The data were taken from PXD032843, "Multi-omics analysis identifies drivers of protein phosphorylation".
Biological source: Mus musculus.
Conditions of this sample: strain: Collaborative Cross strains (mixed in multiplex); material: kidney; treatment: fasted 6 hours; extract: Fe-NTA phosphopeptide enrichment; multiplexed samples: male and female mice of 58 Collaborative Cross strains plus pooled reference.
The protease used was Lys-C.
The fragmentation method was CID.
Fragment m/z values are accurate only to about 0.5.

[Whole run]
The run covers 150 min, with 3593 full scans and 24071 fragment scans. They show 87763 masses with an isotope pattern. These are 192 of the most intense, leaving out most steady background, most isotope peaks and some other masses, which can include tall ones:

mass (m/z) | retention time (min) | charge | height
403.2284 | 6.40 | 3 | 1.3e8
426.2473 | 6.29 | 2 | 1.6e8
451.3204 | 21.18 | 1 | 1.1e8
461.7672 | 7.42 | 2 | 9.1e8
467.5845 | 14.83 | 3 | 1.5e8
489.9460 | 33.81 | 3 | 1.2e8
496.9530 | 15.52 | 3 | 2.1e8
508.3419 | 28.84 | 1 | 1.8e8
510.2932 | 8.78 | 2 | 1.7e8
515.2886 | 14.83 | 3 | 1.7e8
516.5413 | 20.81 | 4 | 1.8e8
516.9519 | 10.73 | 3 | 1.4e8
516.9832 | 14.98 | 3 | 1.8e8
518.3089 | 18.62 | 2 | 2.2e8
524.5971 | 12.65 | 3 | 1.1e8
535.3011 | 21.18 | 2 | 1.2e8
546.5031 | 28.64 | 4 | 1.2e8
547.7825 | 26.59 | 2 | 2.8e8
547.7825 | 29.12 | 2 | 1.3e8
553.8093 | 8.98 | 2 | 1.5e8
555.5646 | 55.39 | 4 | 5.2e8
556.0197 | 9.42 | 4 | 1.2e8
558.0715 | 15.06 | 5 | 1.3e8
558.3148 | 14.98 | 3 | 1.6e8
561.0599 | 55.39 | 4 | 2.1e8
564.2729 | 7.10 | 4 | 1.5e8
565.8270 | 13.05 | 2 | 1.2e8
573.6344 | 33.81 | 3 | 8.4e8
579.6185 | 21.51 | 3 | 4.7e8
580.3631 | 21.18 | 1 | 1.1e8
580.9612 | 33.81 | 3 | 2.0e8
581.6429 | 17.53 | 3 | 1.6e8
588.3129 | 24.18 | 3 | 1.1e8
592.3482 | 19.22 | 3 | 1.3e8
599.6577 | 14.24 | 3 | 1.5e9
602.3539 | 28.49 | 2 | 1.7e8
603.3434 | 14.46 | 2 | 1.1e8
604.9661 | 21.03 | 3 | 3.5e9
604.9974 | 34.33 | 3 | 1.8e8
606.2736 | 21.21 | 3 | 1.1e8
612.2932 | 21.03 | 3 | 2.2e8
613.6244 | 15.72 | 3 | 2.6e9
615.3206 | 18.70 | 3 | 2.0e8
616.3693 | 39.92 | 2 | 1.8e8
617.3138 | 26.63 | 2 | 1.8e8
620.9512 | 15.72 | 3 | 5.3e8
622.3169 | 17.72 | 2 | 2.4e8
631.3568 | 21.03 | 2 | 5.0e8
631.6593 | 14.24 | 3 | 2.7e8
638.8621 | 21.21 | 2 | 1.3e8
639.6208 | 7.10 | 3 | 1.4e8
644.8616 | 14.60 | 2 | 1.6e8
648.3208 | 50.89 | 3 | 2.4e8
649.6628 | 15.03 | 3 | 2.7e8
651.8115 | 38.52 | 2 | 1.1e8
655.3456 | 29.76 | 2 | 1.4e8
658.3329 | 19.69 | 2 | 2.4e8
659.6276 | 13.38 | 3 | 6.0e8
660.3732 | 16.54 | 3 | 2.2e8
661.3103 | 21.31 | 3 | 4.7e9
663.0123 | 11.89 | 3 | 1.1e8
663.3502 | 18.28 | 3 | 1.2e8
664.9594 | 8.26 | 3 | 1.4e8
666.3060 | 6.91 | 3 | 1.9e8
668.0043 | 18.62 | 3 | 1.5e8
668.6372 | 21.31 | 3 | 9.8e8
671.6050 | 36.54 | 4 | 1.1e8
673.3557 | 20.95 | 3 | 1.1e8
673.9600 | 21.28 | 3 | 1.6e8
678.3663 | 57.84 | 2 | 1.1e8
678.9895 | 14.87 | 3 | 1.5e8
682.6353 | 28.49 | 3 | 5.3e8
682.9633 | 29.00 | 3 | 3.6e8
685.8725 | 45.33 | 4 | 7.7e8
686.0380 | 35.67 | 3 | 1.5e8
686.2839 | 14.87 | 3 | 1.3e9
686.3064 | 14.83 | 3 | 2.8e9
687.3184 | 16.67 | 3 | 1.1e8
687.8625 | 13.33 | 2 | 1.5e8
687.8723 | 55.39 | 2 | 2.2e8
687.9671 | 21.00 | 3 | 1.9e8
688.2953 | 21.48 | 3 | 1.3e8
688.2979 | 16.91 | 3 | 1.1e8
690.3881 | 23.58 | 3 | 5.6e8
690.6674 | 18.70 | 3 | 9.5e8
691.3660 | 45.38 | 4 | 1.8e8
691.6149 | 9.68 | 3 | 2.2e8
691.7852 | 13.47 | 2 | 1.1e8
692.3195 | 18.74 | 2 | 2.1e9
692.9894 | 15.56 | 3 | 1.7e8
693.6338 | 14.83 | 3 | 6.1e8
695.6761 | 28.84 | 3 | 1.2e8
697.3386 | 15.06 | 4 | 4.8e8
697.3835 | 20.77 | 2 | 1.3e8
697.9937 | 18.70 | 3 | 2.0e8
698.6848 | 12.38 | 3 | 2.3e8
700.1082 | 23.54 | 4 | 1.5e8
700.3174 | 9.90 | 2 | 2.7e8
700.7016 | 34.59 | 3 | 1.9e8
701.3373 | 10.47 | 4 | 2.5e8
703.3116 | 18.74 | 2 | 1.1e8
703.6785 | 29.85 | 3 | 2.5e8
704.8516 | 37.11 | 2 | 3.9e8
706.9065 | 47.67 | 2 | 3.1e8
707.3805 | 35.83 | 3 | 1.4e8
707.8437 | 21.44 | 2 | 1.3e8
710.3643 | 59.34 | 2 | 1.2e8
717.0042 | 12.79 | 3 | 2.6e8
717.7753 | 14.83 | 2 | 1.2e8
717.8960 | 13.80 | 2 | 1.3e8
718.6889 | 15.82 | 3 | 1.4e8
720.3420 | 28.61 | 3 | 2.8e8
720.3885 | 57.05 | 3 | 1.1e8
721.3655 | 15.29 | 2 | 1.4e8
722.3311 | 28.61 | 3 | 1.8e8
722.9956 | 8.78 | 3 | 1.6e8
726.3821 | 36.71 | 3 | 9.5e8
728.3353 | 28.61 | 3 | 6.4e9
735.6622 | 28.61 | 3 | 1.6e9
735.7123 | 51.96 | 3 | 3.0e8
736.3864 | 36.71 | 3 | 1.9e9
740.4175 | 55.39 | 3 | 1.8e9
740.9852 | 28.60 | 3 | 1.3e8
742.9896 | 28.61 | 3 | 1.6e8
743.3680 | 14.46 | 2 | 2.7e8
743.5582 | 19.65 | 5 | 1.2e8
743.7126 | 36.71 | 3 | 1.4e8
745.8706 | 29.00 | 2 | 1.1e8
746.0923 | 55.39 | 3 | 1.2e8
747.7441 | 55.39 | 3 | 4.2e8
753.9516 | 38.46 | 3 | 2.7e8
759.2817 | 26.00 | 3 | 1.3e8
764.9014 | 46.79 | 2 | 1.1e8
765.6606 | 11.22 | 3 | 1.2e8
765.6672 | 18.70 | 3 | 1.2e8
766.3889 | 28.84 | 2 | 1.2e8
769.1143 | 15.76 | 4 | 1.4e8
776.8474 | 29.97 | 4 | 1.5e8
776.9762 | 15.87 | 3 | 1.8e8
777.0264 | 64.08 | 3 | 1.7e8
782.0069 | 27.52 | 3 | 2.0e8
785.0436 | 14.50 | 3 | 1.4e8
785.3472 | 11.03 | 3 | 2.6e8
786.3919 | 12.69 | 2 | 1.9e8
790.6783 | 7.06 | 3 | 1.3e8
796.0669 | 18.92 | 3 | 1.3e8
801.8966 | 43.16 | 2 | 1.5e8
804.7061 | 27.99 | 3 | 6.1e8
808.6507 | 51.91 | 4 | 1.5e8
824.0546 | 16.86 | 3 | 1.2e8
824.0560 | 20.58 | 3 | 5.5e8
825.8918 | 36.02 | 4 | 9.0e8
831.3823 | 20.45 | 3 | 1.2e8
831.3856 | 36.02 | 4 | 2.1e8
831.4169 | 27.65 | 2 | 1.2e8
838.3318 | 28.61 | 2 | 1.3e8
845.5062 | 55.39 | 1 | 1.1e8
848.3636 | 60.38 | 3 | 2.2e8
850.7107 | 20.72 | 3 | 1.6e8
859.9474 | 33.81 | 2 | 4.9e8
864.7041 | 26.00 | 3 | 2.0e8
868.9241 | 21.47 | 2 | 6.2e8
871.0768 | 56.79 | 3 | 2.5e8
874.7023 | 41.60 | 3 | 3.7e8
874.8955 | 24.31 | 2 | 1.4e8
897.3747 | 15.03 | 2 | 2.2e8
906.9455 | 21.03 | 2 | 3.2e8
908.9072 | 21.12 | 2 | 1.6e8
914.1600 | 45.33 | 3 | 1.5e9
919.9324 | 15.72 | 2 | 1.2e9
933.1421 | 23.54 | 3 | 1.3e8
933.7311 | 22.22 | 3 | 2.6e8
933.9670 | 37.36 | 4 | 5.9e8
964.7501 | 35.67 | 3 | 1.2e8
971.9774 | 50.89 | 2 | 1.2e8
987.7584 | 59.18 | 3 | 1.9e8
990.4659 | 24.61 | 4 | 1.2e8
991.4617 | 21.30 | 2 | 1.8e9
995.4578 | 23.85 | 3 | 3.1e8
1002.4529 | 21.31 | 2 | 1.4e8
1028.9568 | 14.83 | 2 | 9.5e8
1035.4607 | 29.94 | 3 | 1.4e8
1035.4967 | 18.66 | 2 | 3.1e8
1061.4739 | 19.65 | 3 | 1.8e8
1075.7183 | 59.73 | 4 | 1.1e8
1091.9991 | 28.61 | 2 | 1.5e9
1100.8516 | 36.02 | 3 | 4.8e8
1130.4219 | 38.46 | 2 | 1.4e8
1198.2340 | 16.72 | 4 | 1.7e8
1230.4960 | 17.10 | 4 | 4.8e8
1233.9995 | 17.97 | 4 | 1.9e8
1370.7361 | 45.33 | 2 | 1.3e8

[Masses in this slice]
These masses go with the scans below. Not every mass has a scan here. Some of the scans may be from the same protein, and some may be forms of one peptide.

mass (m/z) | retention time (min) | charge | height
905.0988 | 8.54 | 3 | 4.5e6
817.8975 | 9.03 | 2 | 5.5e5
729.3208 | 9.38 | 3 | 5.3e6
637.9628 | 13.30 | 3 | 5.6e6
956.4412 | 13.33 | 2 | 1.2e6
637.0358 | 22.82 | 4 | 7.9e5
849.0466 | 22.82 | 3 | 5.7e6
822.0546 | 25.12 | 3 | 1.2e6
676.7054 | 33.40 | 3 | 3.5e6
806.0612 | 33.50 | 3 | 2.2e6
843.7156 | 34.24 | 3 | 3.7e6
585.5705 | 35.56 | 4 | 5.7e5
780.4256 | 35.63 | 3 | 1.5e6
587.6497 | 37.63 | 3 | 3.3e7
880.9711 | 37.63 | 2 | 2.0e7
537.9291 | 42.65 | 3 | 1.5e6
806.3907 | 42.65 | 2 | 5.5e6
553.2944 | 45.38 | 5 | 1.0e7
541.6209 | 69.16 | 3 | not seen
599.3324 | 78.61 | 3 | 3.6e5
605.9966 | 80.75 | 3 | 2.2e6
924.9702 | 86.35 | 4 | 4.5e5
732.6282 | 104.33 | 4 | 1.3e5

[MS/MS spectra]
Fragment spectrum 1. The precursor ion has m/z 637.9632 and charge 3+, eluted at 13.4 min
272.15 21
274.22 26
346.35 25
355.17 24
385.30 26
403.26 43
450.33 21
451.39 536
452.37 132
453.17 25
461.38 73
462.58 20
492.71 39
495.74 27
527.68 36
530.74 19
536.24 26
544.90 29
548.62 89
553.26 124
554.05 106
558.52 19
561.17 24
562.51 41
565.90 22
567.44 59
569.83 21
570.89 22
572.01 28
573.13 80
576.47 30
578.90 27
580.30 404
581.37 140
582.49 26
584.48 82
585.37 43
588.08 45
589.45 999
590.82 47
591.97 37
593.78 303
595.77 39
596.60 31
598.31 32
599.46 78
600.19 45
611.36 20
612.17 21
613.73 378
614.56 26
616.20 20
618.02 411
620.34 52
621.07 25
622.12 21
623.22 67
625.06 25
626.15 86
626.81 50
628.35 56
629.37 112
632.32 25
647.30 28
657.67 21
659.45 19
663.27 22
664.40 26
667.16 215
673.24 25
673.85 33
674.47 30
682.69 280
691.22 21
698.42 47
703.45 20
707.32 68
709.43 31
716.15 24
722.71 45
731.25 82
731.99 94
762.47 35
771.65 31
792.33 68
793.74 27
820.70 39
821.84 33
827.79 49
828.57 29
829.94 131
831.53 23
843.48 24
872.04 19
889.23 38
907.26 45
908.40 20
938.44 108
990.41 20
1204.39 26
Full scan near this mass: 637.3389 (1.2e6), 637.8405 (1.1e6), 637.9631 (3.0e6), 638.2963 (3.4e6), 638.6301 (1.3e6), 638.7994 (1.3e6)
What each peak is: y1 +K(tmtpro) = 451.39 | y2 +E = 580.30 | y3 +E = 709.43 | b2 +(tmtpro)-GV = 461.38 | b3 +S = 548.62 | b5 +DE = 792.33 | b9++ = 667.16 | b10++ +E = 731.25 | b8-H3PO4++ = 553.26 | b9-H3PO4++ = 618.02 | b10-H3PO4++ or y8++ = 682.69 | y1 isotope = 452.37 | b2 isotope = 462.58 | y2 isotope = 581.37
Putative peptide: (tmtpro)-GVSDEDT(ph)DEEK(tmtpro)
Confidence: 95%

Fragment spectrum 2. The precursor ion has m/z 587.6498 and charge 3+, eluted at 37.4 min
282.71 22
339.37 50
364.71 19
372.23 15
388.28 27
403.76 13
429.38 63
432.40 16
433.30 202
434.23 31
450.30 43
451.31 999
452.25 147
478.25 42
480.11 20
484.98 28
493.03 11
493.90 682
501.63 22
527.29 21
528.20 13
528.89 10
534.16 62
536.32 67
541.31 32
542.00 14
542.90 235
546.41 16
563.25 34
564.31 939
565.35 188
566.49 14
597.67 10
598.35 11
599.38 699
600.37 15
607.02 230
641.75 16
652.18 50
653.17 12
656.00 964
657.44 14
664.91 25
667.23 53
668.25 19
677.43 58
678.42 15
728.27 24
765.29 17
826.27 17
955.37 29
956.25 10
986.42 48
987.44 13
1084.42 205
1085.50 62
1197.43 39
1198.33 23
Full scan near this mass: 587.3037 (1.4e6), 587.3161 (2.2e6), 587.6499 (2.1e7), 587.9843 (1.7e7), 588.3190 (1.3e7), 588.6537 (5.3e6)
What each peak is: y1 +K(tmtpro) = 451.31 | y2 +I = 564.31 | y2++ = 282.71 | y3 +I = 677.43 | y3++ = 339.37 | y8++ = 664.91 | b5 = 955.37 | b5++ = 478.25 | b6 +E = 1084.42 | b6++ = 542.90 | b7 +I = 1197.43 | b7++ = 599.38 | b8++ +I = 656.00 | b4-H3PO4 = 728.27 | b5-H3PO4++ = 429.38 | b6-H3PO4 = 986.42 | b6-H3PO4++ = 493.90 | b8-H3PO4++ = 607.02 | b1 or y1-H2O = 433.30 | y1 isotope = 452.25 | y2 isotope = 565.35 | y3 isotope = 678.42 | b5 isotope = 956.25 | b6-H3PO4 isotope = 987.44 | b6 isotope = 1085.50 | b7 isotope = 1198.33
Putative peptide: (tmtpro)-QPS(ph)EEEIIK(tmtpro)
Confidence: 90%

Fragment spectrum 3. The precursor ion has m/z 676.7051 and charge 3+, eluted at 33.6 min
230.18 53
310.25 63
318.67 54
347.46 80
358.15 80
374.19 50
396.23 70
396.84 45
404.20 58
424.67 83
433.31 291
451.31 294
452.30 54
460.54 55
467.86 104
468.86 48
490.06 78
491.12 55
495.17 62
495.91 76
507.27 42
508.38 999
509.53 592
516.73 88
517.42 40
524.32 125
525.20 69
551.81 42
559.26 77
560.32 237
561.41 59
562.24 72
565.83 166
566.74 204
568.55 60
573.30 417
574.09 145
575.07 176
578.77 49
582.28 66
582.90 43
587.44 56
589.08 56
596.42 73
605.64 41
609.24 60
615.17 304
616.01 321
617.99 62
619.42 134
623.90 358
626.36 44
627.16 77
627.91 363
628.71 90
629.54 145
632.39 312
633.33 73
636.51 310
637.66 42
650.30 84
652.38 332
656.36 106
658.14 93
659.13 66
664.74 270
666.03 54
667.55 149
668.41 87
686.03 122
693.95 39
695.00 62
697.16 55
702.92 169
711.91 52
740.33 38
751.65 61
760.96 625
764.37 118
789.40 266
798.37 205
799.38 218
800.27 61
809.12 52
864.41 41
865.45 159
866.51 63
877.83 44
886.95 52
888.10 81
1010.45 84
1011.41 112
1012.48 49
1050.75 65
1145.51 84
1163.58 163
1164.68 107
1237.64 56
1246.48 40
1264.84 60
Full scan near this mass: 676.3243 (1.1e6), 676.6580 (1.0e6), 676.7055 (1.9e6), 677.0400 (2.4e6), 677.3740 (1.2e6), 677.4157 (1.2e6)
What each peak is: y1 +K(tmtpro) = 451.31 | y2 +G = 508.38 | y3 +Q = 636.51 | y3++ = 318.67 | y4 +Q = 764.37 | y5 +T = 865.45 | y8++ +PTI = 589.08 | y10++ +PP = 686.03 | b1 +(tmtpro)-V = 404.20 | b8 = 1163.58 | b8++ = 582.28 | b11++ +TQQ = 760.96 | b12++ +G = 789.40 | y3-NH3 = 619.42 | b3-H3PO4 = 560.32 | b7-H2O++ = 516.73 | b8-H2O++ = 573.30 | b9-H2O++ = 623.90 | b11-H3PO4++ = 711.91 | y1-H2O or y5++ = 433.31 | y1 isotope = 452.30 | b3-H3PO4 isotope = 561.41 | y3 isotope = 637.66 | y5 isotope = 866.51 | b8 isotope = 1164.68
Putative peptide: (tmtpro)-VSS(ph)PPPTITQQGK(tmtpro)
Confidence: 80%
Competing matches: (tmtpro)-VS(ph)SPPPTITQQGK(tmtpro) 10%

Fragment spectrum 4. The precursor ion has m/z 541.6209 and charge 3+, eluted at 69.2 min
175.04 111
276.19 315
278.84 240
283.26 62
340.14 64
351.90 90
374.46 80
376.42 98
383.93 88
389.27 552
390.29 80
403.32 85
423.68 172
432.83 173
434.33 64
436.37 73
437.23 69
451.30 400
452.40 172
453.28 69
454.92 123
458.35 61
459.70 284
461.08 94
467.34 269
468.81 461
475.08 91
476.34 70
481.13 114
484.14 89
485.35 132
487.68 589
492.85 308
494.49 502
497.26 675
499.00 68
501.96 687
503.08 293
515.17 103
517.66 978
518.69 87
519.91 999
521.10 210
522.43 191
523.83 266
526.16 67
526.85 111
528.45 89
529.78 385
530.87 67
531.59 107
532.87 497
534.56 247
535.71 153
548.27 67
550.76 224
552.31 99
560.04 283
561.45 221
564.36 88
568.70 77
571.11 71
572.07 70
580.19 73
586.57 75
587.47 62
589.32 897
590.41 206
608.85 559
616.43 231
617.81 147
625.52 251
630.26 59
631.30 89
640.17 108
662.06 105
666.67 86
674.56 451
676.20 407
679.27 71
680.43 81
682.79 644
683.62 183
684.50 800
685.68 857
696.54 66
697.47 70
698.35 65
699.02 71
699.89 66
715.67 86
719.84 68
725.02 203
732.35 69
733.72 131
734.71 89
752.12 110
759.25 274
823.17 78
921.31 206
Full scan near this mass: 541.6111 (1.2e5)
What each peak is: y1 +R = 175.04 | y2 +T = 276.19 | y3 +L = 389.27 | y5 +SI = 589.32 | y6++ +I = 351.90 | y8++ +SG = 423.68 | y9++ +F = 497.26 | b3 +(tmtpro)-AS(ph)S = 630.26 | b6 +FSG = 921.31 | b6++ = 461.08 | b7++ +I = 517.66 | b8++ +S = 561.45 | b9++ +I = 617.81 | b10++ +L = 674.56 | b11++ +T = 725.02 | b4-H3PO4 = 679.27 | b7-H3PO4++ = 468.81 | b9-H3PO4++ = 568.70 | b9-H2O++ = 608.85 | b10-H3PO4++ = 625.52 | a2 = 515.17 | b4-H2O or y7 = 759.25 | y3 isotope = 390.29 | y5 isotope = 590.41
Putative peptide: (tmtpro)-AS(ph)SFSGISILTR
Confidence: 45%
Competing matches: (tmtpro)-ASS(ph)FSGISILTR 40%; (tmtpro)-ASSFS(ph)GISILTR 10%

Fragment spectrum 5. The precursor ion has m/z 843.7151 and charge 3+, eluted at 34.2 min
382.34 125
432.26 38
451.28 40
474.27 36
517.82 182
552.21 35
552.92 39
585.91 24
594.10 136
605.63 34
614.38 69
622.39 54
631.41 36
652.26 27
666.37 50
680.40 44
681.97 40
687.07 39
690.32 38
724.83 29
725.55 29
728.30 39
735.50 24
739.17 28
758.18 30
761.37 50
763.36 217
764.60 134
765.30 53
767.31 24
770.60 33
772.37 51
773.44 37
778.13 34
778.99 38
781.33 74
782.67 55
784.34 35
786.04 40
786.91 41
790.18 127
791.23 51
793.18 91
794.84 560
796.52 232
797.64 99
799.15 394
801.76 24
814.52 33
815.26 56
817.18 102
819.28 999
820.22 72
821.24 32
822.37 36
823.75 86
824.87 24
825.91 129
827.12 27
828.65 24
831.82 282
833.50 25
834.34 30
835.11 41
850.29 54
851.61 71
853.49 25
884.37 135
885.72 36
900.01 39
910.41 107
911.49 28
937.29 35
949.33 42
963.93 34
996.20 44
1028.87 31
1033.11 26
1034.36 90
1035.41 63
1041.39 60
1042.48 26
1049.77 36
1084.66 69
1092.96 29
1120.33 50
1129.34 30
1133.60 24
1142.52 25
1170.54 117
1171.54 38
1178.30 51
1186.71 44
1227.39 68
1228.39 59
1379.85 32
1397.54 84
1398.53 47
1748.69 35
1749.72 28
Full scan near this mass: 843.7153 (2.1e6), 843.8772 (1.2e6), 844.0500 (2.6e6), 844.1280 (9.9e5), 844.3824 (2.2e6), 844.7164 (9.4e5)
What each peak is: y4 = 432.26 | y6 +PH = 666.37 | y7 +P = 763.36 | y7++ = 382.34 | y10 +PSS = 1034.36 | y10++ = 517.82 | y13++ +GTS(ph) = 680.40 | b4 = 781.33 | b5 +E = 910.41 | b6 +M = 1041.39 | b7 +E = 1170.54 | b11++ = 796.52 | y13-H3PO4++ = 631.41 | y15-H3PO4++ = 761.37 | y16-H3PO4++ = 825.91 | y17-H3PO4+++ = 594.10 | y18-H3PO4++ = 963.93 | b10-H3PO4 = 1397.54 | b12-H2O++ or b12-NH3++ = 831.82 | b5 isotope = 911.49 | y10 isotope = 1035.41 | b6 isotope = 1042.48 | b7 isotope = 1171.54 | b10-H3PO4 isotope = 1398.53
Putative peptide: (tmtpro)-EAFEEMEGTS(ph)PSSPPHSVAR
Confidence: 90%
Competing matches: (tmtpro)-EAFEEMEGT(ph)SPSSPPHSVAR 5%

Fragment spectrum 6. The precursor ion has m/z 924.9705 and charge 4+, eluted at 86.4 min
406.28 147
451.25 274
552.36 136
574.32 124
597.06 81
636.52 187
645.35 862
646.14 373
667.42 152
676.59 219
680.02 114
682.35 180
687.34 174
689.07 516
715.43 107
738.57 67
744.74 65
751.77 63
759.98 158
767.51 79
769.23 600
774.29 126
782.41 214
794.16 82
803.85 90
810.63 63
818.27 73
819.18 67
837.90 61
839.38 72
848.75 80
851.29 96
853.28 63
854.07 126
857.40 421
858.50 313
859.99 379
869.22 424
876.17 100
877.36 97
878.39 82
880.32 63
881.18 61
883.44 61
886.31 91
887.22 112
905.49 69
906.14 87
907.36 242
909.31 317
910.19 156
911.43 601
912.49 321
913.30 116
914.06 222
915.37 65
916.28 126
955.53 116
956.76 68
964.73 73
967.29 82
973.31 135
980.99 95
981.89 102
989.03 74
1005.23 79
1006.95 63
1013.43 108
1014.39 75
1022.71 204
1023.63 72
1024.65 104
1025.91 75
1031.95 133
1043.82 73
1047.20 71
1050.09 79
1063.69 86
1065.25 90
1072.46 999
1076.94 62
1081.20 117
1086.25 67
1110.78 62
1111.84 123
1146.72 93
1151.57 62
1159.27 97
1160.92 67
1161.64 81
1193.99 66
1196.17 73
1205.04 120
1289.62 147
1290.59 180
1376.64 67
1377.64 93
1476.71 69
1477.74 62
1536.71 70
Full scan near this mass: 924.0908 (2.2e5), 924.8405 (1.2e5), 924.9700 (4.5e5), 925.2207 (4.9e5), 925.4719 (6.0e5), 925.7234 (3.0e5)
What each peak is: y1 +K(tmtpro) = 451.25 | y2 +T = 552.36 | y3 +D = 667.42 | y4 +D = 782.41 | y5 +E = 911.43 | y6 +I = 1024.65 | y9 +PPA = 1289.62 | y9++ = 645.35 | y10 +S = 1376.64 | y10++ = 689.07 | y11 +C(cam) = 1536.71 | y13++ +TV = 869.22 | y16++ +NLE = 1047.20 | b1 +(tmtpro)-T = 406.28 | b3 +PA = 574.32 | b4 +L = 687.34 | b6 +ST(ph) = 955.53 | b10 = 1377.64 | b11 +V = 1476.71 | b13++ +QN = 859.99 | b17++ = 1081.20 | b19++ +C(cam)S = 1205.04 | b6-H3PO4 = 857.40 | b16-H2O++ = 1022.71 | b15++ or y15-H2O++ = 980.99 | b16++ or b17-H3PO4++ = 1031.95 | y5 isotope = 912.49 | b11 isotope = 1477.74
Putative peptide: (tmtpro)-TPALST(ph)PPLDVQNLETVC(cam)SPPAIEDDTK(tmtpro)
Confidence: 75%
Competing matches: (tmtpro)-TPALS(ph)TPPLDVQNLETVC(cam)SPPAIEDDTK(tmtpro) 20%

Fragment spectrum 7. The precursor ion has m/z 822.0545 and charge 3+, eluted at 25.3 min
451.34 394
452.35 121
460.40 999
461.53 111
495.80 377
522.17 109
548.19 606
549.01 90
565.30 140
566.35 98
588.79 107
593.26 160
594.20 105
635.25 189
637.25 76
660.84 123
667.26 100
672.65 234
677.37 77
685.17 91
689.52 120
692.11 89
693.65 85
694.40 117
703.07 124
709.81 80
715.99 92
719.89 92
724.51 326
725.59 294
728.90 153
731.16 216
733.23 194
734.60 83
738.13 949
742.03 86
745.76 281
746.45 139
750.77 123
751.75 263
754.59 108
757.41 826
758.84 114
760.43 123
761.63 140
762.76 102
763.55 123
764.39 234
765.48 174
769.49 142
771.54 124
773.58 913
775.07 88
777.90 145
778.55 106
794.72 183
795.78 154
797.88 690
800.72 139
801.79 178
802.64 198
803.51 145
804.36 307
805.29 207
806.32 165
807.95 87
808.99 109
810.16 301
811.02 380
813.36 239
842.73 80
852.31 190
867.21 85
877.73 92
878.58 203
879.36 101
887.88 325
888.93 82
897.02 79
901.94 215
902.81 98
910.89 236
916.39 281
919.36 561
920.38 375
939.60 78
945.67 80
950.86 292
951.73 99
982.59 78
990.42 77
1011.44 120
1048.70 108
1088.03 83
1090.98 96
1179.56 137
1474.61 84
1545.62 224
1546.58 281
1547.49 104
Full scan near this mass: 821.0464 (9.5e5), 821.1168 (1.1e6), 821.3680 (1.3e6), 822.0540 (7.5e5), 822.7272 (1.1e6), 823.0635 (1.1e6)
What each peak is: y1 +K(tmtpro) = 451.34 | y2 +N = 565.30 | y3 +E = 694.40 | y5 +PQ = 919.36 | y5++ = 460.40 | y6 +A = 990.42 | y6++ = 495.80 | b10 = 1474.61 | b10++ = 738.13 | b11 +A = 1545.62 | b11++ = 773.58 | y3-NH3 = 677.37 | b3-H2O = 685.17 | b6-H2O = 982.59 | b11-H3PO4++ = 724.51 | y1 isotope = 452.35 | y5 isotope = 920.38
Putative peptide: (tmtpro)-AC(cam)S(ph)PSLC(cam)DQAAPQENK(tmtpro)
Confidence: 85%
Competing matches: (tmtpro)-AC(cam)SPS(ph)LC(cam)DQAAPQENK(tmtpro) 15%

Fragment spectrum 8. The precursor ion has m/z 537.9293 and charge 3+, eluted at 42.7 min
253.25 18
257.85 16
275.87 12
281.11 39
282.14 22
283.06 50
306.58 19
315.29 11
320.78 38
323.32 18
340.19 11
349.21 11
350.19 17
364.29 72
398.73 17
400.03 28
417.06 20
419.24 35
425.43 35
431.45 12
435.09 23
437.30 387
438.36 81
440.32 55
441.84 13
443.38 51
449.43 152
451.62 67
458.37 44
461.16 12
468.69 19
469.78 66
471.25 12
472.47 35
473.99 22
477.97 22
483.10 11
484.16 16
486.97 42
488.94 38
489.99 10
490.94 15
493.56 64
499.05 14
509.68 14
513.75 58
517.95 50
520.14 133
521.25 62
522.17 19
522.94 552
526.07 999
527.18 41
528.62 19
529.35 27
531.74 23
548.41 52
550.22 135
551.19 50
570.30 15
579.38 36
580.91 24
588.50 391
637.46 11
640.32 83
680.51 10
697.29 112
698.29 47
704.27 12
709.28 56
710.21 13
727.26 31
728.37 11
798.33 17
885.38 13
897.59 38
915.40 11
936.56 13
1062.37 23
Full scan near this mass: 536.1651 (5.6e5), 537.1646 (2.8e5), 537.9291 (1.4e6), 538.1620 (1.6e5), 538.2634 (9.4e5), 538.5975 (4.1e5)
What each peak is: y4 = 437.30 | y5 +L = 550.22 | y6 +F = 697.29 | y8++ +ST = 443.38 | y9++ +S = 486.97 | b3 +(tmtpro)-S(ph)PA = 640.32 | b4 +S = 727.26 | b6++ +ST = 458.37 | b7 +F = 1062.37 | b7++ = 531.74 | b8++ +L = 588.50 | y4-H2O = 419.24 | b4-H2O = 709.28 | b6-H2O++ = 449.43 | y4 isotope = 438.36 | y6 isotope = 698.29 | b4-H2O isotope = 710.21 | b4 isotope = 728.37
Putative peptide: (tmtpro)-S(ph)PASSTFLPSPH
Confidence: 99%

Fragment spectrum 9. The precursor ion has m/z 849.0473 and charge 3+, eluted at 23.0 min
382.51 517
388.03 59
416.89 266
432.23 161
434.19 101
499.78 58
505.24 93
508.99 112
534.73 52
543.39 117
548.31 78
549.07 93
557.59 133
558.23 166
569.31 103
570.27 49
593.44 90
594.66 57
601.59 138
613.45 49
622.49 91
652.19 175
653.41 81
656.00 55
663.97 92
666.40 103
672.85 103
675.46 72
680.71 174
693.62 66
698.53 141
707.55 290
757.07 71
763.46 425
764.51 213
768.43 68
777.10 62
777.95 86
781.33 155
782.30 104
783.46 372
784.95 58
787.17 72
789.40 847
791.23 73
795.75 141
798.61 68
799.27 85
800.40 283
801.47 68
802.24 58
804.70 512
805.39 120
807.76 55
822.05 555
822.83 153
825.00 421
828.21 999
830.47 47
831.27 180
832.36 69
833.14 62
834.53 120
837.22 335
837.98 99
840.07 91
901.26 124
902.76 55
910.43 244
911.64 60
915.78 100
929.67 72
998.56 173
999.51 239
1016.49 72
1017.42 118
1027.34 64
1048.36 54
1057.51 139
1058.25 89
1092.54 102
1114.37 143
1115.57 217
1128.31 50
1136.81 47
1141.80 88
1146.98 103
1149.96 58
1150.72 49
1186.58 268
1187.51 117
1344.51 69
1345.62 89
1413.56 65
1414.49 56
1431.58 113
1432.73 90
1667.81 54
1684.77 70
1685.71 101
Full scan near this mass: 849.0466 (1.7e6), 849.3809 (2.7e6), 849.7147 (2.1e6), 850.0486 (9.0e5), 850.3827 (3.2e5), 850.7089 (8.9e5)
Relative to scan 5, the neutral mass is about 16.00 Da heavier. The peaks in common include scan 5's b4, b5, y4, y6, y7, y7++ and y13++. Moved by the same mass: that scan's b7 to 1186.58.
What each peak is: y4 = 432.23 | y5 +H = 569.31 | y6 +P = 666.40 | y7 +P = 763.46 | y7++ = 382.51 | y9 +SS(ph) = 1017.42 | y10 +P = 1114.37 | y10++ = 558.23 | y11++ +S = 601.59 | y13++ +GT = 680.71 | b1 +(tmtpro)-E = 434.19 | b2 +A = 505.24 | b4 +FE = 781.33 | b5 +E = 910.43 | b7 +M(ox)E = 1186.58 | b9 +GT = 1344.51 | b10 +S = 1431.58 | y8-H3PO4++ = 416.89 | y9-H2O = 999.51 | y10-H3PO4 = 1016.49 | b10-H2O = 1413.56 | b10-H2O++ = 707.55 | b13-H3PO4 = 1684.77 | b19-H3PO4++ = 1136.81 | b3 or y12++ = 652.19 | b6 or b16++ = 1057.51 | y5 isotope = 570.27 | y7 isotope = 764.51 | b7 isotope = 1187.51 | b10-H2O isotope = 1414.49 | b10 isotope = 1432.73
Putative peptide: (tmtpro)-EAFEEM(ox)EGTSPSS(ph)PPHSVAR
Confidence: 85%
Competing matches: (tmtpro)-EAFEEM(ox)EGTSPS(ph)SPPHSVAR 15%

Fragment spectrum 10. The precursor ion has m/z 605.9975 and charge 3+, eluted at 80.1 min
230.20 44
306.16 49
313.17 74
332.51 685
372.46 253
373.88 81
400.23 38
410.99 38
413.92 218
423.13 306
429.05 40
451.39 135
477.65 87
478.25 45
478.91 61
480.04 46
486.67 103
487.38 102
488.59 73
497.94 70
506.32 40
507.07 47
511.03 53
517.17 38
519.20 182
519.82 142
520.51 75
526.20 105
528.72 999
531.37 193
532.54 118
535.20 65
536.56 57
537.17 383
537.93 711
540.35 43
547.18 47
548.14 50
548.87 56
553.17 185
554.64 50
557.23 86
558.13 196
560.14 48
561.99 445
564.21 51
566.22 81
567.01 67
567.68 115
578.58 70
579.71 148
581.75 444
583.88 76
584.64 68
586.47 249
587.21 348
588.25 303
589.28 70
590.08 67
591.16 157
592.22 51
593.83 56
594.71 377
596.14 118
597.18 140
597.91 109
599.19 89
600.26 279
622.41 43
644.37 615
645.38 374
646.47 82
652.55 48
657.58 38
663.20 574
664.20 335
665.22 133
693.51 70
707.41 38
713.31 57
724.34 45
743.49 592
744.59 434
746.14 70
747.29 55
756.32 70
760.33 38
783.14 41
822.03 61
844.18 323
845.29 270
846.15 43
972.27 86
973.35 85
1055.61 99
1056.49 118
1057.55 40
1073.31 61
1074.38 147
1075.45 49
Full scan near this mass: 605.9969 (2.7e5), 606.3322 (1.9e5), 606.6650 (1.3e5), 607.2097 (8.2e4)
What each peak is: y2 +MR = 306.16 | y4 +PY = 566.22 | y5 +P = 663.20 | y6 +T(ph) = 844.18 | y6++ = 423.13 | y7 +Q = 972.27 | y8 +T = 1073.31 | y8++ = 537.17 | y9++ +V = 587.21 | b2 +(tmtpro)-IL = 531.37 | b3 +I = 644.37 | b4 +V = 743.49 | y6-H3PO4++ = 373.88 | y9-H3PO4 = 1074.38 | y9-H3PO4++ = 537.93 | b7-H3PO4 = 1055.61 | y7-H2O++ or b6-H2O++ = 477.65 | y7++ or b6++ = 486.67 | p-H2O+++ = 600.26 | y9-H3PO4 isotope = 1075.45
Putative peptide: (tmtpro)-ILIVTQT(ph)PPYMR
Confidence: 80%
Competing matches: (tmtpro)-ILIVT(ph)QTPPYMR 15%

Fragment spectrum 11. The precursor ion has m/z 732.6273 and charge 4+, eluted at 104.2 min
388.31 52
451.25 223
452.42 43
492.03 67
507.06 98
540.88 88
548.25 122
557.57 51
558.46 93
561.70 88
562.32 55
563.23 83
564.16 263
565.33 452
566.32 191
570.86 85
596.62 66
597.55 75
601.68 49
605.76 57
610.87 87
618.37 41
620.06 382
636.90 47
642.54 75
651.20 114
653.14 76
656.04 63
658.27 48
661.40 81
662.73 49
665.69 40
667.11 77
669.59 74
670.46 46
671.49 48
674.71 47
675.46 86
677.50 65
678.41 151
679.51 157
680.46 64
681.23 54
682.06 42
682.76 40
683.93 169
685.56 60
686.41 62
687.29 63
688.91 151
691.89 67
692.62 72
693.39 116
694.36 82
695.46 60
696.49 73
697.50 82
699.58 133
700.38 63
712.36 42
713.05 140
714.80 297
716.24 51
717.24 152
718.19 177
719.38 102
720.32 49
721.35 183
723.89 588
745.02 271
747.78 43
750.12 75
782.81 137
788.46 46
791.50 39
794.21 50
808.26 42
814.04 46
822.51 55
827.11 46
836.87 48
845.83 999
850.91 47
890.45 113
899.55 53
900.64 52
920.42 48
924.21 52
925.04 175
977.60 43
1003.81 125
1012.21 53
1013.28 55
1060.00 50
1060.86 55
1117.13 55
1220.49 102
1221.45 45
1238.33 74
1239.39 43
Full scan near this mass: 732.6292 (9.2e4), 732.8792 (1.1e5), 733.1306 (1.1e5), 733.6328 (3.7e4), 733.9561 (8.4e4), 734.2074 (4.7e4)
What each peak is: y1 +K(tmtpro) = 451.25 | y2 +N = 565.33 | y3 +L = 678.41 | y4 +I = 791.50 | y9++ = 651.20 | y12++ +PEY = 845.83 | b4 = 920.42 | b7++ +C(cam)GT = 620.06 | y2-NH3 = 548.25 | y3-NH3 = 661.40 | b3-H3PO4 = 675.46 | b4-H3PO4 = 822.51 | b7-H2O = 1220.49 | b9-H3PO4++ = 683.93 | b9-H2O++ = 723.89 | b12-H2O++ = 890.45 | y1 isotope = 452.42 | y2 isotope = 566.32 | b7-H2O isotope = 1221.45
Putative peptide: (tmtpro)-TWT(ph)FC(cam)GTPEYVAPEIILNK(tmtpro)
Confidence: 40%
Competing matches: (tmtpro)-TWTFC(cam)GT(ph)PEYVAPEIILNK(tmtpro) 40%; (tmtpro)-T(ph)WTFC(cam)GTPEYVAPEIILNK(tmtpro) 20%

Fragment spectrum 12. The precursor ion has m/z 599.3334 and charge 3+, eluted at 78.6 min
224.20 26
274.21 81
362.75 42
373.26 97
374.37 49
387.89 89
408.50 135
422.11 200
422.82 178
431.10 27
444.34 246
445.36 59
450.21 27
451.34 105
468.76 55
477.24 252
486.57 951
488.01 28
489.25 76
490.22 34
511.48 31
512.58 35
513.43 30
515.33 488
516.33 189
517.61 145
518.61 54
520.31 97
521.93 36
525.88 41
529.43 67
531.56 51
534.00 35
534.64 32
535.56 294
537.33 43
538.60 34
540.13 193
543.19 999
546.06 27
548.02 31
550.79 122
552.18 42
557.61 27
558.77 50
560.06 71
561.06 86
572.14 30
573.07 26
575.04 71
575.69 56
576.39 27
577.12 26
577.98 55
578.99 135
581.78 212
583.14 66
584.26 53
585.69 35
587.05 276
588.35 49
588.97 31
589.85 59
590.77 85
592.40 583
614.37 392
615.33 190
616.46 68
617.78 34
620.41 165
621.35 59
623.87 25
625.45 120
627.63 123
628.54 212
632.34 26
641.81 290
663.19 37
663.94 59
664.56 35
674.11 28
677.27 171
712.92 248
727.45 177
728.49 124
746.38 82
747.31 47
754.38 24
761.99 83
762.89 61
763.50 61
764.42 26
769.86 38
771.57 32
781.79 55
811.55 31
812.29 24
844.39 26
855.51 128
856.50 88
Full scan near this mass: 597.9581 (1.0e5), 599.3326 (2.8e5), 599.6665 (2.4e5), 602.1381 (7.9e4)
What each peak is: none made
Putative peptide: no confident match

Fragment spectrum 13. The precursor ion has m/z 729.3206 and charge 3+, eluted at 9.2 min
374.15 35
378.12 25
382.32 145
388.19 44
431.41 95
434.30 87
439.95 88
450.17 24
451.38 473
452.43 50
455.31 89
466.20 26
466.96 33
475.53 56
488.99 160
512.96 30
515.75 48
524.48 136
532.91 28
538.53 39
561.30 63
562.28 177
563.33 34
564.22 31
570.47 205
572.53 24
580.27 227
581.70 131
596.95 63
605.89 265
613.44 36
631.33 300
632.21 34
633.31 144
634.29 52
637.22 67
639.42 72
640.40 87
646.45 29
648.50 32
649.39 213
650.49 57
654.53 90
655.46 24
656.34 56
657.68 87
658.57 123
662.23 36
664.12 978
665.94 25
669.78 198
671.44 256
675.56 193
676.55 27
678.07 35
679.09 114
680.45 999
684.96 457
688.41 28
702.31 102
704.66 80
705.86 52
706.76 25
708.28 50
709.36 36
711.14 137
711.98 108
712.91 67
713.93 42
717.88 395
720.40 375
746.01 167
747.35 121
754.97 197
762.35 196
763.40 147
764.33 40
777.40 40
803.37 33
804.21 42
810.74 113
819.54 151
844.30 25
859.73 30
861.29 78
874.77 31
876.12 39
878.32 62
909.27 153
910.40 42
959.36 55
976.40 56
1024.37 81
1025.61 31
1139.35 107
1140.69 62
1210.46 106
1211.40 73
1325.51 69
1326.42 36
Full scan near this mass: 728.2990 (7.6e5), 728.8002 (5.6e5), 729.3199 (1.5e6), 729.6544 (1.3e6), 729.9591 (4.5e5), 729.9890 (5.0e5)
What each peak is: y1 +K(tmtpro) = 451.38 | y2 +E = 580.27 | y3 +S(ph) = 747.35 | y4 +N = 861.29 | y4++ = 431.41 | y5 +D = 976.40 | y6++ +A = 524.48 | y7++ +D = 581.70 | y8++ +D = 639.42 | y10++ +EM(ox) = 777.40 | b2 +(tmtpro)-EQ = 562.28 | b3 +A = 633.31 | b4 +E = 762.35 | b5 +M(ox) = 909.27 | b5++ = 455.31 | b6 +D = 1024.37 | b7 +D = 1139.35 | b7++ = 570.47 | b8 +A = 1210.46 | b8++ = 605.89 | b9 +D = 1325.51 | b10++ +N = 720.40 | y3-H3PO4 = 649.39 | y4-NH3 = 844.30 | y4-H3PO4++ = 382.32 | y5-H3PO4 = 878.32 | y5-NH3 = 959.36 | y7-H3PO4++ = 532.91 | y9-H3PO4++ = 664.12 | b11-H3PO4++ = 754.97 | b12-H3PO4++ = 819.54 | b1 or y1-NH3 = 434.30 | y1 isotope = 452.43 | b3 isotope = 634.29 | y3-H3PO4 isotope = 650.49 | b5 isotope = 910.40 | b8 isotope = 1211.40 | b9 isotope = 1326.42
Putative peptide: (tmtpro)-EQAEM(ox)DDADNS(ph)EK(tmtpro)
Confidence: 99%

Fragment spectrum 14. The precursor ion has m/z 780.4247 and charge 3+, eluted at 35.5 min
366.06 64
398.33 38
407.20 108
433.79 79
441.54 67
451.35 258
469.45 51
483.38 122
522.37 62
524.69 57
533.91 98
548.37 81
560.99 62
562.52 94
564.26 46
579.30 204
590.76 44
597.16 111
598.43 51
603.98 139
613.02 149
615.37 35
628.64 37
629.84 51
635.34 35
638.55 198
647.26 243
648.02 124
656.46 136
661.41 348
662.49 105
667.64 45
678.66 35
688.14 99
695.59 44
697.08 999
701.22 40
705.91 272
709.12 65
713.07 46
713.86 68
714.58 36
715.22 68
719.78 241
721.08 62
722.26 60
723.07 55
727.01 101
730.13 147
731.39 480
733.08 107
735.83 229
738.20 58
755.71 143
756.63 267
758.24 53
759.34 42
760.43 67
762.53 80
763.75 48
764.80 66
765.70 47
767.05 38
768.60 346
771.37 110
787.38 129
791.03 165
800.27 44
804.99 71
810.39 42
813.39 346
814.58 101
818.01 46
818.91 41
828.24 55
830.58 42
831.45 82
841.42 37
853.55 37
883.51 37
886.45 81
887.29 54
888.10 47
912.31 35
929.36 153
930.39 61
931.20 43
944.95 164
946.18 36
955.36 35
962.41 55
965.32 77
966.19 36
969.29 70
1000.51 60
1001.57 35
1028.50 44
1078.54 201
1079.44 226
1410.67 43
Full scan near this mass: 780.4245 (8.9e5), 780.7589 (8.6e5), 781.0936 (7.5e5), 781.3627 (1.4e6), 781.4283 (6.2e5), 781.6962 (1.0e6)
What each peak is: y1 +K(tmtpro) = 451.35 | y2 +I = 564.26 | y3 +P = 661.41 | y5 +TS(ph) = 929.36 | y6 +V = 1028.50 | y10++ = 688.14 | b7++ = 483.38 | b8++ +T = 533.91 | b9++ +G = 562.52 | b10++ +T = 613.02 | b11++ +S = 656.46 | b12 +V = 1410.67 | b12++ = 705.91 | b13++ +T = 756.63 | b16++ +S(ph)PI = 944.95 | y4-H2O = 810.39 | b10-H2O++ = 603.98 | b12-H2O++ = 697.08 | b14-H3PO4++ = 791.03 | y3 isotope = 662.49 | y5 isotope = 930.39
Putative peptide: (tmtpro)-HGPAQAVTGTSVTS(ph)PIK(tmtpro)
Confidence: 99%

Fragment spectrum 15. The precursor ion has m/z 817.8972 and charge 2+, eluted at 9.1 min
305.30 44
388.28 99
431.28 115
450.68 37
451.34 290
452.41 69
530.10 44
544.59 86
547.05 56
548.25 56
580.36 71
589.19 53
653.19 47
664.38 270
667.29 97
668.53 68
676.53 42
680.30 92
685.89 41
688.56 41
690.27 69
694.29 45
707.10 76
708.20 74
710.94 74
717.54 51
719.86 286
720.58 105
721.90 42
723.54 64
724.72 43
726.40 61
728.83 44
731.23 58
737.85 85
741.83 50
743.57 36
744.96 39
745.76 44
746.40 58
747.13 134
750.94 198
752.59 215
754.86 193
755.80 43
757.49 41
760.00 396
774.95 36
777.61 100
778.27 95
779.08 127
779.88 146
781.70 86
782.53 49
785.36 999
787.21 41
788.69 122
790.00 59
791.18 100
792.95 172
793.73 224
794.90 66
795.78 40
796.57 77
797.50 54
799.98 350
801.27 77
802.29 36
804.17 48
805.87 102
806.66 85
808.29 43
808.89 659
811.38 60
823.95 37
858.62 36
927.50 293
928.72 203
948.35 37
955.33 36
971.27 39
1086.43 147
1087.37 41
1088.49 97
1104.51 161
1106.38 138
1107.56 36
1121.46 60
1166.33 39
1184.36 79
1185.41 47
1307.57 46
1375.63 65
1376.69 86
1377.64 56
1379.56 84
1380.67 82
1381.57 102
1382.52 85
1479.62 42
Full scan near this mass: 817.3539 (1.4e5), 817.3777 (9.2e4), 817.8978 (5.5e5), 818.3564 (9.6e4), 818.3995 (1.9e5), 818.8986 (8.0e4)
What each peak is: y1 +K(tmtpro) = 451.34 | y3 +ND = 680.30 | y4 +M = 811.38 | y5 +H = 948.35 | y7 +GT = 1106.38 | b6 = 955.33 | b8 +ND = 1184.36 | y7-H2O = 1088.49 | b2-H3PO4 = 431.28 | b4-H3PO4 = 589.19 | b5-H3PO4 = 726.40 | b8-H3PO4 = 1086.43 | b8-H2O = 1166.33 | p-H2O++ = 808.89 | y1 isotope = 452.41 | b8-H3PO4 isotope = 1087.37 | y7 isotope = 1107.56 | b8 isotope = 1185.41
Putative peptide: (tmtpro)-GS(ph)GTHMNDK(tmtpro)
Confidence: 75%
Competing matches: (tmtpro)-GSGT(ph)HMNDK(tmtpro) 20%

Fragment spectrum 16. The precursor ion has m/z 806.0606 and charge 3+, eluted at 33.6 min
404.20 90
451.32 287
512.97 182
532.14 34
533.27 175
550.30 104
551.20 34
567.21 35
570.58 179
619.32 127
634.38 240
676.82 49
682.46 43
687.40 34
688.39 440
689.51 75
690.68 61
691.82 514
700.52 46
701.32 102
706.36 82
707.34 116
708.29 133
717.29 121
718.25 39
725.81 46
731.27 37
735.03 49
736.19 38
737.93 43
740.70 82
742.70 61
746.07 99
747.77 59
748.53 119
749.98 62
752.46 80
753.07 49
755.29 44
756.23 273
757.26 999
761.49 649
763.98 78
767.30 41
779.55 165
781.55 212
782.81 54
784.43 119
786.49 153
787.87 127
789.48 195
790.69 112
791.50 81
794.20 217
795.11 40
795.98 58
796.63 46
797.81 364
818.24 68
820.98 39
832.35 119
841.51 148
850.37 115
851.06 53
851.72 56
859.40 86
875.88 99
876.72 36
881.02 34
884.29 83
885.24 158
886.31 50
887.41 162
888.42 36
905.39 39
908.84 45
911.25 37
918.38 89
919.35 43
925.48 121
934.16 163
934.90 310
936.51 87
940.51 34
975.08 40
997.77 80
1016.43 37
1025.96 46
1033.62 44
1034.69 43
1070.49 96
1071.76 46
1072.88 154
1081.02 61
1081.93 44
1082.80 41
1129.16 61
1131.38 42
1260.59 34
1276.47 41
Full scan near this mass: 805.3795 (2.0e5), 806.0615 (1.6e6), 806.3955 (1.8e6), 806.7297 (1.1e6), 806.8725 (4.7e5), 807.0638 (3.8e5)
What each peak is: y1 +K(tmtpro) = 451.32 | y2 +V = 550.30 | y3 +S(ph) = 717.29 | y5 +TS = 905.39 | b1 +(tmtpro)-V = 404.20 | b2 +E = 533.27 | b4 +PA = 701.32 | b5 +W = 887.41 | b6++ +H = 512.97 | b7++ +D = 570.58 | b8++ +Q = 634.38 | b9++ +D = 691.82 | b12++ +ETS = 850.37 | y3-H3PO4 = 619.32 | y4-H3PO4 = 706.36 | y6-H3PO4 = 936.51 | y6-H2O = 1016.43 | b11-H2O++ = 797.81 | b12-H2O++ = 841.51 | b14-H3PO4++ = 934.90 | b10++ or y10-H2O++ = 756.23 | y2 isotope = 551.20 | y3 isotope = 718.25
Putative peptide: (tmtpro)-VEPAWHDQDETSS(ph)VK(tmtpro)
Confidence: 85%
Competing matches: (tmtpro)-VEPAWHDQDETS(ph)SVK(tmtpro) 5%; (tmtpro)-VEPAWHDQDET(ph)SSVK(tmtpro) 5%

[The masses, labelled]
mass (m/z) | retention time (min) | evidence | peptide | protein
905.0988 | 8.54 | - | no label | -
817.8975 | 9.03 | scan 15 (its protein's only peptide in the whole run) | (tmtpro)-GS(ph)GTHMNDK(tmtpro) (site uncertain) | Bsg (rests on one peptide)
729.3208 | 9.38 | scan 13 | (tmtpro)-EQAEM(ox)DDADNS(ph)EK(tmtpro) | Prp4k
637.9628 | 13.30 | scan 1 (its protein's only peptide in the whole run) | (tmtpro)-GVSDEDT(ph)DEEK(tmtpro) | Rabgap1 (rests on one peptide)
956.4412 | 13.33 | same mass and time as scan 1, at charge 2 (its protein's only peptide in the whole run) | (tmtpro)-GVSDEDT(ph)DEEK(tmtpro) | Rabgap1 (rests on one peptide)
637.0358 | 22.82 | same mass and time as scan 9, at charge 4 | (tmtpro)-EAFEEM(ox)EGTSPSS(ph)PPHSVAR (site uncertain) | Tns1
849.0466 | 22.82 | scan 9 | (tmtpro)-EAFEEM(ox)EGTSPSS(ph)PPHSVAR (site uncertain) | Tns1
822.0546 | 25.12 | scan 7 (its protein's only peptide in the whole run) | (tmtpro)-AC(cam)S(ph)PSLC(cam)DQAAPQENK(tmtpro) (site uncertain) | Akap11 (rests on one peptide)
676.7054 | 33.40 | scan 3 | (tmtpro)-VSS(ph)PPPTITQQGK(tmtpro) (site uncertain) | Tns1
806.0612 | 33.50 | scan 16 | (tmtpro)-VEPAWHDQDETSS(ph)VK(tmtpro) (site uncertain) | Larp1
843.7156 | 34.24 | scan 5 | (tmtpro)-EAFEEMEGTS(ph)PSSPPHSVAR (site uncertain) | Tns1
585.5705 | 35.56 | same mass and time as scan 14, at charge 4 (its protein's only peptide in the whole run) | (tmtpro)-HGPAQAVTGTSVTS(ph)PIK(tmtpro) | Ccnt2 (rests on one peptide)
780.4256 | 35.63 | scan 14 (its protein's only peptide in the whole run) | (tmtpro)-HGPAQAVTGTSVTS(ph)PIK(tmtpro) | Ccnt2 (rests on one peptide)
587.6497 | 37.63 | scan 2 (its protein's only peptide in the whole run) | (tmtpro)-QPS(ph)EEEIIK(tmtpro) | Pea15 (rests on one peptide)
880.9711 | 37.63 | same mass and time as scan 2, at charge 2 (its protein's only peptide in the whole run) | (tmtpro)-QPS(ph)EEEIIK(tmtpro) | Pea15 (rests on one peptide)
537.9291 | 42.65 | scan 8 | (tmtpro)-S(ph)PASSTFLPSPH | Tns1
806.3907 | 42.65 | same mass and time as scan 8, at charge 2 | (tmtpro)-S(ph)PASSTFLPSPH | Tns1
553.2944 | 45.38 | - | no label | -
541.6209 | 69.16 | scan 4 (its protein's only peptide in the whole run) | (tmtpro)-AS(ph)SFSGISILTR (site uncertain) | R3hdm2 (rests on one peptide)
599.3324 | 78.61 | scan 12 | no label | -
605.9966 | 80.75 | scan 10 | (tmtpro)-ILIVTQT(ph)PPYMR (site uncertain) | Larp1
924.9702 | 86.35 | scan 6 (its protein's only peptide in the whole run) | (tmtpro)-TPALST(ph)PPLDVQNLETVC(cam)SPPAIEDDTK(tmtpro) (site uncertain) | Stk11ip (rests on one peptide)
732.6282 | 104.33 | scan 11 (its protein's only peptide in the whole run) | (tmtpro)-TWT(ph)FC(cam)GTPEYVAPEIILNK(tmtpro) (site uncertain) | Prkg1 (rests on one peptide)

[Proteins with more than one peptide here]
- Scans 3, 5, 8 and 9: 3 peptides of Tensin-1 (Tns1, E9Q0S6). These scans cover residues 971-982, 1106-1125 and 1656-1668 of its 1888 residues.
- Scans 10 and 16: 2 peptides of La-related protein 1 (Larp1, Q6ZQ58). These scans cover residues 287-301 and 620-631 of its 1072 residues.